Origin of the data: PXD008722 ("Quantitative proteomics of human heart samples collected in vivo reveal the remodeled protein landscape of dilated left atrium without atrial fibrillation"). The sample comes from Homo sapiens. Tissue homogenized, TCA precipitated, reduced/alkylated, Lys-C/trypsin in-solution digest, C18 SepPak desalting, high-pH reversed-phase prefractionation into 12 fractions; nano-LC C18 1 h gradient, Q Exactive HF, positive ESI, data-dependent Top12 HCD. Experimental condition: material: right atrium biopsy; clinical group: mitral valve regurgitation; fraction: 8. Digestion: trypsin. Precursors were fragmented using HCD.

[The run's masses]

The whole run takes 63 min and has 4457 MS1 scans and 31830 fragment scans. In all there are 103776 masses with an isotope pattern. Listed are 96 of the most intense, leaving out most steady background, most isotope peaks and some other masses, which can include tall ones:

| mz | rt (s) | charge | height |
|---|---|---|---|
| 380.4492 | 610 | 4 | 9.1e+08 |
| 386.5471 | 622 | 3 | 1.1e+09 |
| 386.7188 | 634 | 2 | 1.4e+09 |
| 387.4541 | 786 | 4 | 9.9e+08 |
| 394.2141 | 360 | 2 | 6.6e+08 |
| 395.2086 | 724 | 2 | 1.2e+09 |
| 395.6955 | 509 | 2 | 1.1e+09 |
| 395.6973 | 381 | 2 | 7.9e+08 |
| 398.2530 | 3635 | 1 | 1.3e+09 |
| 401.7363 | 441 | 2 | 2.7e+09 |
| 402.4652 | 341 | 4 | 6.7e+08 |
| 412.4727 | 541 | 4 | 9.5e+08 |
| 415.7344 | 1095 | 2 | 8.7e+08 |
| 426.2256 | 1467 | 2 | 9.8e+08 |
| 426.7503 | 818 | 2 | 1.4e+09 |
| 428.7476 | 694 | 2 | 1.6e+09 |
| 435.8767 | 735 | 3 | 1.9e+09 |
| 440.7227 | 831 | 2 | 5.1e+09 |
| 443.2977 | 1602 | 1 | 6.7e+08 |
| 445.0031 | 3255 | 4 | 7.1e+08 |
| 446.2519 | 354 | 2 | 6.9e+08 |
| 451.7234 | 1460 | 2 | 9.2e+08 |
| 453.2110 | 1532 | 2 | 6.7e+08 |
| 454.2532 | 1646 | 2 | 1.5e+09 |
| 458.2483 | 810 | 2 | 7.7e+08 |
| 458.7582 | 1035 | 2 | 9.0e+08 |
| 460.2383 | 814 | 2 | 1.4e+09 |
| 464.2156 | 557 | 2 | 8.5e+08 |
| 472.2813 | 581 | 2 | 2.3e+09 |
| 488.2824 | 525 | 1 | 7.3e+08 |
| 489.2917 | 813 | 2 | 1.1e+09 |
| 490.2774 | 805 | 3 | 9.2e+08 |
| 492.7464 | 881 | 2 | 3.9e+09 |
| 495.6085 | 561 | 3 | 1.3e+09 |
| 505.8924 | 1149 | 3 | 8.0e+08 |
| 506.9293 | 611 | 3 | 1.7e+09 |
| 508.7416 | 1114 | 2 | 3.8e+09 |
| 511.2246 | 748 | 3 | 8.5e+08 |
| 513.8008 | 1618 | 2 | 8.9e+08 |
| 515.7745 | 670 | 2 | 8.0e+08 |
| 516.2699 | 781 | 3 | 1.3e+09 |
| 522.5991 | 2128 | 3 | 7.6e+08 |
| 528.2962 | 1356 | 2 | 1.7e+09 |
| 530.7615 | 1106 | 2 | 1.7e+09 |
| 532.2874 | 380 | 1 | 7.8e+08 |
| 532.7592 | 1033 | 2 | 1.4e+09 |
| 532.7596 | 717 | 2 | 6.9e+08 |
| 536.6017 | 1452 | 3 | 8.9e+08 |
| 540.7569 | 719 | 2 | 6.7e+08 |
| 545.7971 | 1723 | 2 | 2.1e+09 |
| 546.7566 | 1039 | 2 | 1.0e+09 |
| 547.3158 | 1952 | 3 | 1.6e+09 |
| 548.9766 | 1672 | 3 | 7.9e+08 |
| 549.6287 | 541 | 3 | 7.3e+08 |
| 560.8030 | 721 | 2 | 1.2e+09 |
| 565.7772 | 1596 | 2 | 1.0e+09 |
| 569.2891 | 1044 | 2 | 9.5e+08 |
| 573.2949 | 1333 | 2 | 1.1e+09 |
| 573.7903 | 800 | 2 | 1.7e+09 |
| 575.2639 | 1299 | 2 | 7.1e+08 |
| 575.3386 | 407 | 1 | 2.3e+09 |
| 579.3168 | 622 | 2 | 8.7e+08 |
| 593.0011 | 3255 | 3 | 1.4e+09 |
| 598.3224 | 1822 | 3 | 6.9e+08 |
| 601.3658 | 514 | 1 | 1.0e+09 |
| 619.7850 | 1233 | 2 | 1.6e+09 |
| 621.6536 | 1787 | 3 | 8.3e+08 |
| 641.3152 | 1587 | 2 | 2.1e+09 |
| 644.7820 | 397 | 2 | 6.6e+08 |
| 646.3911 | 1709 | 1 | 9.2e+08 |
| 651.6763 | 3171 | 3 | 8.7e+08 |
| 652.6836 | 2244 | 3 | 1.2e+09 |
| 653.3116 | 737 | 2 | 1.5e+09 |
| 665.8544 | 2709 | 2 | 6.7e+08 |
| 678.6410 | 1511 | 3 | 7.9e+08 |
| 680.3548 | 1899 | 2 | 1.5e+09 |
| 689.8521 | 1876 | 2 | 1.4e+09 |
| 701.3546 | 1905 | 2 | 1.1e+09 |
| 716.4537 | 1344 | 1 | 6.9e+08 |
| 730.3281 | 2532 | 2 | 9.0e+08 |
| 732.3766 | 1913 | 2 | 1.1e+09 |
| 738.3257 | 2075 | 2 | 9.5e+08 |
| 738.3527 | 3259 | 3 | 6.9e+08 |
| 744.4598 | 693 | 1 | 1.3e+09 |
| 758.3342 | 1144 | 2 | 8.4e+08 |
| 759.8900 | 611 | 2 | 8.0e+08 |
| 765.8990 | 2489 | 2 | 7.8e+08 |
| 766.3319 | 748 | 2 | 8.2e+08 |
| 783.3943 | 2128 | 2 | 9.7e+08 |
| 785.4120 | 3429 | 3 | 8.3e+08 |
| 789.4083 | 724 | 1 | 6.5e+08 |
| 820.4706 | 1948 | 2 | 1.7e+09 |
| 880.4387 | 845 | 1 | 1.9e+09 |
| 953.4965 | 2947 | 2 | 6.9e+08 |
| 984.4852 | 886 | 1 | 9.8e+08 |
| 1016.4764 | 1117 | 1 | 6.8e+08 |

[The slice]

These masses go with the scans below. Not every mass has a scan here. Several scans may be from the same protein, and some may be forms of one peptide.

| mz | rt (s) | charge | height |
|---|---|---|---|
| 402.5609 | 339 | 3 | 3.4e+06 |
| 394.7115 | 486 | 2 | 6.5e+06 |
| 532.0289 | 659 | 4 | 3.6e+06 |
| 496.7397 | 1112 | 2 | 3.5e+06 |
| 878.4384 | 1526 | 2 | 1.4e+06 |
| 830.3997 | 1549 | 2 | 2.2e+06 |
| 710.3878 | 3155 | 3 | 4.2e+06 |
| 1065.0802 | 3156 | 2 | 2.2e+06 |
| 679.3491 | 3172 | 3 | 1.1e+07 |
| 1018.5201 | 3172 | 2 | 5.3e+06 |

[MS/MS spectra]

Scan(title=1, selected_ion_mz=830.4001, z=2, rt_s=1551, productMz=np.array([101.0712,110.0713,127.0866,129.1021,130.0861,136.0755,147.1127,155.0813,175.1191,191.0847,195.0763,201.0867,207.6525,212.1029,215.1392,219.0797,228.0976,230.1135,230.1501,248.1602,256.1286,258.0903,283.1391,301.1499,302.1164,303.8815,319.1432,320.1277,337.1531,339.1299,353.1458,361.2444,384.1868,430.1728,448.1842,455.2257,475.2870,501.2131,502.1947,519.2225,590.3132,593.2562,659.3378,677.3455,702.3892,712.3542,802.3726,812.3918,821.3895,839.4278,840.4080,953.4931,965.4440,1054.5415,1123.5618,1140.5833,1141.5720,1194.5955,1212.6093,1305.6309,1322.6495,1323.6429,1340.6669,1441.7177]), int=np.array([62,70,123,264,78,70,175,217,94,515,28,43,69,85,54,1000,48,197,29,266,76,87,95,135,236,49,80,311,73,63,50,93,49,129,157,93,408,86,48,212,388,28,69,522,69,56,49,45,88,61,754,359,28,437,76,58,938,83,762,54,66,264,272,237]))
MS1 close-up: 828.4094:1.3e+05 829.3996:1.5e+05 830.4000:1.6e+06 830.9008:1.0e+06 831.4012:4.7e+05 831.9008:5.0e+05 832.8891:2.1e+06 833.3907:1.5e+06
Fragment assignments: 219.0797 [b2], 1141.5720 [y10], 1212.6093 [y11], 840.4080 [y7], 677.3455 [y6], 191.0847 [a2], 1054.5415 [y9], 475.2870 [y4], 590.3132 [y5], 953.4931 [y8], 320.1277 [b3], 1340.6669 [y12], 248.1602 [y2], 129.1021 [y1-H2O], 1323.6429 [y12-NH3], 1441.7177 [y13], 302.1164 [b3-H2O], 155.0813 [b2-CH4SO], 519.2225 [b5], 230.1135 [int(TQ)], 147.1127 [y1], 448.1842 [b4], 301.1499 [int(ATQ)], 430.1728 [b4-H2O], 283.1391 [int(ATQ-H2O)], 361.2444 [y3], 455.2257 [b5-CH4SO], 821.3895 [precursor-H2O++], 501.2131 [b5-H2O], 212.1029 [int(TQ-H2O)], 1194.5955 [y11-H2O], 130.0861 [y1-NH3], 1123.5618 [y10-H2O], 256.1286 [b3-CH4SO], 136.0755 [Imm-Y], 659.3378 [y6-H2O], 1322.6495 [y12-H2O], 101.0712 [Imm-Q], 712.3542 [y13-H2O++], 215.1392 [int(TL)], 384.1868 [b4-CH4SO], 802.3726 [b8-H2O], 502.1947 [b5-NH3], 230.1501 [y2-H2O], 965.4440 [b9-H2O]
Interpretation: M(+15.99)ATQASTLYSN(+0.98)NITK, probability 95%
Protein: NAD(P) transhydrogenase, mitochondrial (NNT, Q13423)

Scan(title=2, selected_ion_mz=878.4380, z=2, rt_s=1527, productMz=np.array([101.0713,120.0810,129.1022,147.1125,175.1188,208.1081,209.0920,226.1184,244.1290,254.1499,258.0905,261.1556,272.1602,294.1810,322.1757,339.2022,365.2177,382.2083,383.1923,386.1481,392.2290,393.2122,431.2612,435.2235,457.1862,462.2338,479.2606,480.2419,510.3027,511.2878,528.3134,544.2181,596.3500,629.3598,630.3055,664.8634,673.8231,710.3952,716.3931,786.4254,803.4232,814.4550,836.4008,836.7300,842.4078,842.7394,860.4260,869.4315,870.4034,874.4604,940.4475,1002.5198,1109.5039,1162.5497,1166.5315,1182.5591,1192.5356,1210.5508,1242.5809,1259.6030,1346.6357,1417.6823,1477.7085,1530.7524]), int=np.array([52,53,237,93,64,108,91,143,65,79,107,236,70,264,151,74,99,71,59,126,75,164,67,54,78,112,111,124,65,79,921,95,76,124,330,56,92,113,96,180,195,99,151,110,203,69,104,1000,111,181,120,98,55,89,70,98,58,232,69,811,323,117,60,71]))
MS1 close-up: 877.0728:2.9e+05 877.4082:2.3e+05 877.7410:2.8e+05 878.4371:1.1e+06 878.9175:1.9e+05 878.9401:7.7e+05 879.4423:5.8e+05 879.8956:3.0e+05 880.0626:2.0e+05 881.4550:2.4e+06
Fragment assignments: 869.4315 [precursor-H2O++], 528.3134 [y5], 1259.6030 [y12], 630.3055 [y12++], 1346.6357 [y13], 129.1022 [y1-H2O], 261.1556 [y2], 1210.5508 [b12-H2O], 803.4232 [y8], 874.4604 [y9], 393.2122 [b4-NH3], 322.1757 [b3-NH3], 226.1184 [b2], 386.1481 [int(PC(+57.02)Q)], 629.3598 [y6], 480.2419 [b5-NH3], 1417.6823 [y14], 479.2606 [b5-H2O], 208.1081 [b2-H2O], 258.0905 [int(PC(+57.02))], 1002.5198 [y10], 716.3931 [y7], 544.2181 [int(PC(+57.02)QAS)], 147.1125 [y1], 673.8231 [y13++], 209.0920 [b2-NH3], 1162.5497 [y11], 511.2878 [y5-NH3], 254.1499 [int(LAS-H2O)], 457.1862 [int(PC(+57.02)QA)], 392.2290 [b4-H2O], 339.2022 [b3], 1530.7524 [y15], 382.2083 [int(PGLN)], 272.1602 [int(LAS)], 1242.5809 [y12-NH3], 431.2612 [y4], 244.1290 [y2-NH3], 1477.7085 [b15-H2O], 1109.5039 [b11-H2O], 101.0713 [a1]
Interpretation: QPLASPC(+57.02)QASSTPGLNK, probability 99%
Protein: Mitochondrial coenzyme A diphosphatase NUDT8 (NUDT8, Q8WV74)

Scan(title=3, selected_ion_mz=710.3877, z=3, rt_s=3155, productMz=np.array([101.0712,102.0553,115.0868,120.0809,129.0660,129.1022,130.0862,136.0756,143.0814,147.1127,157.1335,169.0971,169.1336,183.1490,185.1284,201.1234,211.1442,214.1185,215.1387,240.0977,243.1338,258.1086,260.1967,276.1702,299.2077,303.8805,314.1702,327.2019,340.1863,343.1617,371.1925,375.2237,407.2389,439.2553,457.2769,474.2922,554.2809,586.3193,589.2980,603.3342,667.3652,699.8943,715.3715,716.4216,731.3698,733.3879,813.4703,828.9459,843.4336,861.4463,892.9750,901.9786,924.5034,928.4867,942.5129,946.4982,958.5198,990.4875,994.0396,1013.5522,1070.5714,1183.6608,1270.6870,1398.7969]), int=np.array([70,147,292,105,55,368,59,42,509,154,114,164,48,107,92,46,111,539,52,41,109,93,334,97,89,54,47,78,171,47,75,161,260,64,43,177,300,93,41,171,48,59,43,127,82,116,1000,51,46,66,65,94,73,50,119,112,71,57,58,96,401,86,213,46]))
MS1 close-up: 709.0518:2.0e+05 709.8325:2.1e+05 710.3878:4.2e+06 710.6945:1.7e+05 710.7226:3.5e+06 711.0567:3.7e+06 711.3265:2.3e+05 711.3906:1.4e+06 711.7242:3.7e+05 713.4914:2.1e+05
Fragment assignments: 813.4703 [y7], 214.1185 [b3], 143.0814 [b2], 1070.5714 [y10], 129.1022 [y1-H2O], 260.1967 [y2], 554.2809 [int(PLEVD)], 115.0868 [a2], 407.2389 [y7++], 1270.6870 [y12], 474.2922 [y4], 603.3342 [y5], 340.1863 [int(EPL)], 375.2237 [y3], 147.1127 [y1], 102.0553 [Imm-E], 716.4216 [y6], 942.5129 [y8], 157.1335 [int(AL-CO)], 946.4982 [b9], 211.1442 [int(PL)], 243.1338 [int(LE)], 183.1490 [int(PL-CO)], 120.0809 [Imm-F], 276.1702 [int(FK)], 1013.5522 [y9], 901.9786 [y16++], 258.1086 [int(EQ)], 185.1284 [int(AL)], 299.2077 [a4], 1183.6608 [y11], 731.3698 [b7], 327.2019 [b4], 371.1925 [int(LEQ)], 924.5034 [y8-H2O], 958.5198 [y17++], 101.0712 [Imm-Q], 892.9750 [y16-H2O++], 439.2553 [int(PLEV)], 130.0862 [y1-NH3], 699.8943 [y13++], 994.0396 [y18++], 129.0660 [int(GA)], 215.1387 [int(LE-CO)], 828.9459 [y15-NH3++], 928.4867 [b9-H2O], 667.3652 [int(PLEVDL)], 314.1702 [int(ALE)], 201.1234 [int(SL)], 240.0977 [int(EQ-H2O)]
Interpretation: AAALEQFKSLGAEPLEVDLK, probability 99%
Protein: NAD(P) transhydrogenase, mitochondrial (NNT, Q13423)

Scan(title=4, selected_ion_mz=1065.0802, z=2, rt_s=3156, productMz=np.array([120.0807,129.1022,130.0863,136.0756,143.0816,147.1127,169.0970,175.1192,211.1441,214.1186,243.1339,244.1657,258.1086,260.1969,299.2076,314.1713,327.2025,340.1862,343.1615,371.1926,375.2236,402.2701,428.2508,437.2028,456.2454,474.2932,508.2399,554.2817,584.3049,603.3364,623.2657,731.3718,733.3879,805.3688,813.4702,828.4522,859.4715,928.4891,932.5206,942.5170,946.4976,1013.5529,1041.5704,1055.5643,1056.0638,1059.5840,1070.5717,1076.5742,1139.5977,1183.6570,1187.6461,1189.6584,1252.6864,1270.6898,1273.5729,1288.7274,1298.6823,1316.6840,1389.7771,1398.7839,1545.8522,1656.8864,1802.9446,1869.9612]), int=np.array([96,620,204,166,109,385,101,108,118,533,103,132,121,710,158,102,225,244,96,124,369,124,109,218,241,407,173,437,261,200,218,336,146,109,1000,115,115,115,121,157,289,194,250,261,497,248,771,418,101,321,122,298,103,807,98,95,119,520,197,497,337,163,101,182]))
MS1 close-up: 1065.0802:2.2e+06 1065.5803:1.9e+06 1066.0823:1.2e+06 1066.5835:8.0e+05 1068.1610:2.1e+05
The same neutral mass as scan 3, at another charge and at about the same time. Recurring here: scan 3's y4, y5, y7, y8, y9, y10, y11 and y12.
Fragment assignments: 813.4702 [y7], 1270.6898 [y12], 1070.5717 [y10], 260.1969 [y2], 129.1022 [y1-H2O], 214.1186 [b3], 1316.6840 [b13], 1056.0638 [precursor-H2O++], 1398.7839 [y13], 554.2817 [int(PLEVD)], 474.2932 [y4], 147.1127 [y1], 375.2236 [y3], 1545.8522 [y14], 731.3718 [b7], 1183.6570 [y11], 946.4976 [b9], 584.3049 [b6], 1041.5704 [b10-H2O], 1059.5840 [b10], 340.1862 [int(EPL)], 456.2454 [b5], 327.2025 [b4], 130.0863 [y1-NH3], 603.3364 [y5], 1013.5529 [y9], 1869.9612 [b18], 1656.8864 [y15-NH3], 299.2076 [a4], 942.5170 [y8], 371.1926 [int(LEQ)], 1187.6461 [b12], 258.1086 [int(EQ)], 1298.6823 [b13-H2O], 211.1441 [int(PL)], 859.4715 [b8], 928.4891 [b9-H2O], 828.4522 [y15-H2O++], 428.2508 [a5], 143.0816 [b2], 243.1339 [int(LE)], 1252.6864 [y12-H2O], 314.1713 [int(ALE)], 1802.9446 [y16], 120.0807 [Imm-F]
Interpretation: AAALEQFKSLGAEPLEVDLK, probability 99%
Protein: NAD(P) transhydrogenase, mitochondrial (NNT, Q13423)

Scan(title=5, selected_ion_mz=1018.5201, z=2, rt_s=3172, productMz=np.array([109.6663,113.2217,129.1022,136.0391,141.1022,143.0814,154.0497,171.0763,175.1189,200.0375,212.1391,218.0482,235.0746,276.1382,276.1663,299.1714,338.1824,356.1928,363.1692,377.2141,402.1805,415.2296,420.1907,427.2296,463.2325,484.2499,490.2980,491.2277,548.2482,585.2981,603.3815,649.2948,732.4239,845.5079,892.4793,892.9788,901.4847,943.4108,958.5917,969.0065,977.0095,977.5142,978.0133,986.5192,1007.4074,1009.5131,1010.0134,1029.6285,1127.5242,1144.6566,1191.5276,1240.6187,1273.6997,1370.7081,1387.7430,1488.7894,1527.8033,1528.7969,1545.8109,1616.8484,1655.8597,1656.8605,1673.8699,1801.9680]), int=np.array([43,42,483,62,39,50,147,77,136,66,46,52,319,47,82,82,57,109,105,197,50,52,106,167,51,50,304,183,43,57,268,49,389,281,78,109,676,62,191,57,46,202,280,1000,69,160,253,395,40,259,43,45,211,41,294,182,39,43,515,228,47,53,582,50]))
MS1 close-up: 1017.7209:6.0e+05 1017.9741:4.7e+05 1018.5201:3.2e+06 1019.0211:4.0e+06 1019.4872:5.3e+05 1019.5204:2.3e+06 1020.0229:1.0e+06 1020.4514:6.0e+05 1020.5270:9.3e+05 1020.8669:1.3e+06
Fragment assignments: 986.5192 [precursor-CH4SO++], 901.4847 [y17++], 1673.8699 [y16], 1545.8109 [y14], 1029.6285 [y9], 732.4239 [y6], 235.0746 [b2], 490.2980 [y4], 1387.7430 [y12], 845.5079 [y7], 603.3815 [y5], 1144.6566 [y10], 1010.0134 [precursor-NH3++], 1616.8484 [y15], 1273.6997 [y11], 377.2141 [y3], 958.5917 [y8], 491.2277 [b5], 1488.7894 [y13], 427.2296 [b5-CH4SO], 1009.5131 [precursor-H2O++], 175.1189 [y1], 356.1928 [b4-CH4SO], 892.9788 [y17-NH3++], 420.1907 [b4], 363.1692 [b3], 276.1663 [y2], 299.1714 [b3-CH4SO], 892.4793 [y17-H2O++], 171.0763 [b2-CH4SO], 1007.4074 [b10], 943.4108 [b10-CH4SO], 585.2981 [b7-CH4SO], 1656.8605 [y16-H2O M+1], 463.2325 [a5], 402.1805 [b4-H2O], 1801.9680 [y17], 484.2499 [b6-CH4SO], 649.2948 [b7], 276.1382 [int(M(+15.99)K)], 1655.8597 [y16-H2O], 1240.6187 [b13-CH4SO], 548.2482 [b6], 1528.7969 [y14-NH3], 1191.5276 [b12], 1370.7081 [y12-NH3], 1127.5242 [b12-CH4SO], 1527.8033 [y14-H2O]
Interpretation: SM(+15.99)KGAGTNEDALIEILTTR, probability 99%
Protein: Annexin A3 (ANXA3, P12429)

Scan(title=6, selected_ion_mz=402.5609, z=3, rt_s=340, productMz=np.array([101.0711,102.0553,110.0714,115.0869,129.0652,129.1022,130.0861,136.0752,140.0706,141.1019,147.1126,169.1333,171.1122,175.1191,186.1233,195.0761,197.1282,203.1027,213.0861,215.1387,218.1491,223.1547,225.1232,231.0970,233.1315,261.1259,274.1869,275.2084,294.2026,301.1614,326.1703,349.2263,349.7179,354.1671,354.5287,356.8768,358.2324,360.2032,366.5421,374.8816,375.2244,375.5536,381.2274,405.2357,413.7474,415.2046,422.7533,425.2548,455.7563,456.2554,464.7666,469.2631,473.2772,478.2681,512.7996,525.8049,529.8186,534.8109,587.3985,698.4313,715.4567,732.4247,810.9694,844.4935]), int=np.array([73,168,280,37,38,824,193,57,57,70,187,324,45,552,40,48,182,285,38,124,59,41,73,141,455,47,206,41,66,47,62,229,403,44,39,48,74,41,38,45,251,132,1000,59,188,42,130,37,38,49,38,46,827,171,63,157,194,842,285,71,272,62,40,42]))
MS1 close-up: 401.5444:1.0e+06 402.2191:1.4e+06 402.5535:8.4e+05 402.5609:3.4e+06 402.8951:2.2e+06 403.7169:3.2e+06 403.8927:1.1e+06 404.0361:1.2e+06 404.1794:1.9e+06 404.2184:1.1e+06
Fragment assignments: 381.2274 [precursor-CH4SO+++], 473.2772 [y8++], 175.1191 [y1], 233.1315 [a2], 349.7179 [y6-NH3++], 587.3985 [y5], 715.4567 [y6], 274.1869 [y2], 529.8186 [y9++], 413.7474 [y7-H2O++], 197.1282 [b2-CH4SO], 102.0553 [Imm-E], 422.7533 [y7++], 358.2324 [y6++], 101.0711 [Imm-Q], 698.4313 [y6-NH3], 294.2026 [y5++], 261.1259 [b2], 844.4935 [y7], 464.7666 [y8-NH3++]
Interpretation: M(+15.99)LTEQGKKVR, probability 99%
Protein: NAD(P) transhydrogenase, mitochondrial (NNT, Q13423)

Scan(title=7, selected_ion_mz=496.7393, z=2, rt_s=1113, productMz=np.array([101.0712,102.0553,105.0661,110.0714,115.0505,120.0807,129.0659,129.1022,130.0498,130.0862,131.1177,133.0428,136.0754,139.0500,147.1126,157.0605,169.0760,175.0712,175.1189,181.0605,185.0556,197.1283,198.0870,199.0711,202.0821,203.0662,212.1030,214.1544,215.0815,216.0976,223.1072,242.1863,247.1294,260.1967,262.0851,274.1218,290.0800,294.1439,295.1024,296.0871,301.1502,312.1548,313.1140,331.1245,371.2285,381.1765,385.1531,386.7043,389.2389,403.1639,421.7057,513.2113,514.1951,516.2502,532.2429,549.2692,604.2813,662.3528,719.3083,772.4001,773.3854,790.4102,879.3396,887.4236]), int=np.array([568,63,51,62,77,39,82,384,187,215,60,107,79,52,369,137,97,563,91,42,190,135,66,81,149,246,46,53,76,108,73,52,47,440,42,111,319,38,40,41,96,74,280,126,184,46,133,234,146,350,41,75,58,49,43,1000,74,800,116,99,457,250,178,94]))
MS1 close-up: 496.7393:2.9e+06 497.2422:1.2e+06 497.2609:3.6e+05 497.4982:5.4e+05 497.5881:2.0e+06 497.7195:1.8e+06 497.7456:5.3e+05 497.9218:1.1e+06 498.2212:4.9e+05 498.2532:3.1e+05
Fragment assignments: 549.2692 [y4], 662.3528 [y5], 101.0712 [Imm-Q], 175.0712 [a2], 773.3854 [y6-NH3], 260.1967 [y2], 129.1022 [y1-H2O], 147.1126 [y1], 403.1639 [int(IC(+57.02)E)], 290.0800 [int(C(+57.02)E)], 313.1140 [b3-H2O], 790.4102 [y6], 203.0662 [b2], 386.7043 [y6-H2O++], 130.0862 [y1-NH3], 185.0556 [b2-H2O], 371.2285 [y3-H2O], 389.2389 [y3], 385.1531 [int(IC(+57.02)E-H2O)], 331.1245 [b3], 274.1218 [int(IC(+57.02))], 216.0976 [int(SQ)], 133.0428 [Imm-C(cam)], 772.4001 [y6-H2O], 198.0870 [int(SQ-H2O)], 102.0553 [Imm-E], 242.1863 [y2-H2O], 516.2502 [int(IC(+57.02)EL)], 532.2429 [y4-NH3], 262.0851 [int(C(+57.02)E-CO)]
Interpretation: DSQIC(+57.02)ELK, probability 99%
Protein: Mesencephalic astrocyte-derived neurotrophic factor (MANF, P55145) (or a close relative)

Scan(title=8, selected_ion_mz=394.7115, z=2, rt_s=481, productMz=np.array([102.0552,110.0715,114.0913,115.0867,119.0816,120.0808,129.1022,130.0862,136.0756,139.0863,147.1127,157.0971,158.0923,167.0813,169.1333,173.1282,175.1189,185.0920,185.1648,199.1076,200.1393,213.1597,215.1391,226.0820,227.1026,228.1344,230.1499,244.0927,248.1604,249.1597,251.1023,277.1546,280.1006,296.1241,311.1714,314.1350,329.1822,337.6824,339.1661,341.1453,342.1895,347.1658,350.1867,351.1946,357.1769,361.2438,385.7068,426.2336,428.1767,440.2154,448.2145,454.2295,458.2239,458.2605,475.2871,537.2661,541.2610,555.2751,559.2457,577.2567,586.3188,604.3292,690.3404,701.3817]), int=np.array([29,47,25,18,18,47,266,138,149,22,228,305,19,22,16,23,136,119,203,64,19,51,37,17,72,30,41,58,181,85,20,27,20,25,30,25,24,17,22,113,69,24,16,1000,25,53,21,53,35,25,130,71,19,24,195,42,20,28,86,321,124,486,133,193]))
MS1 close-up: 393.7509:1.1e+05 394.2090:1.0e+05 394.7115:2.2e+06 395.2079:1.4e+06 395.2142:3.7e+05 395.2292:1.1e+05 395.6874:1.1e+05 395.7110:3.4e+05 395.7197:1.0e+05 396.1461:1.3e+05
Fragment assignments: 351.1946 [y6++], 604.3292 [y5], 157.0971 [a2], 129.1022 [y1-H2O], 147.1127 [y1], 475.2871 [y4], 701.3817 [y6], 248.1604 [y2], 130.0862 [y1-NH3], 586.3188 [y5-H2O], 185.0920 [b2], 341.1453 [int(PEN)], 227.1026 [int(PE)], 454.2295 [int(PENL)], 342.1895 [y6-H2O++], 199.1076 [int(PE-CO)], 244.0927 [int(EN)], 361.2438 [y3], 230.1499 [y2-H2O], 215.1391 [int(LT)], 428.1767 [b4], 311.1714 [int(NLT-H2O)], 228.1344 [int(NL)], 102.0552 [Imm-E], 555.2751 [int(PENLT)], 314.1350 [b3], 357.1769 [int(ENL)], 296.1241 [b3-H2O], 329.1822 [int(NLT)], 458.2605 [y4-NH3], 339.1661 [int(ENL-H2O)], 167.0813 [b2-H2O], 385.7068 [precursor-H2O++], 541.2610 [b5], 200.1393 [int(NL-CO)], 458.2239 [int(ENLT)], 226.0820 [int(EN-H2O)]
Interpretation: SPENLTK, probability 99%
Protein: A-kinase anchor protein SPHKAP (SPHKAP, Q2M3C7)

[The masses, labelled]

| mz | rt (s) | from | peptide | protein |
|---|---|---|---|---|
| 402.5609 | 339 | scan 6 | M(+15.99)LTEQGKKVR | NNT |
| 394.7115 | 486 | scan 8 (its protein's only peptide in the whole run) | SPENLTK | SPHKAP (rests on one peptide) |
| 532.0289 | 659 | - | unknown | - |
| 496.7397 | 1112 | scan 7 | DSQIC(+57.02)ELK | MANF (or a close relative) |
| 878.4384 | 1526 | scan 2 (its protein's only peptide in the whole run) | QPLASPC(+57.02)QASSTPGLNK | NUDT8 (rests on one peptide) |
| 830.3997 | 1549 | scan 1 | M(+15.99)ATQASTLYSN(+0.98)NITK | NNT |
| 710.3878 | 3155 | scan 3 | AAALEQFKSLGAEPLEVDLK | NNT |
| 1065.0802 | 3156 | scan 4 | AAALEQFKSLGAEPLEVDLK | NNT |
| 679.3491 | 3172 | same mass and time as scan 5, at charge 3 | SM(+15.99)KGAGTNEDALIEILTTR | ANXA3 |
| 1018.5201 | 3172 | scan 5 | SM(+15.99)KGAGTNEDALIEILTTR | ANXA3 |

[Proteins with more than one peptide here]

- Scans 1, 3, 4 and 6: 3 peptides of NAD(P) transhydrogenase, mitochondrial (NNT, Q13423). These scans cover residues 260-279, 380-394 and 950-959 of its 1086 residues.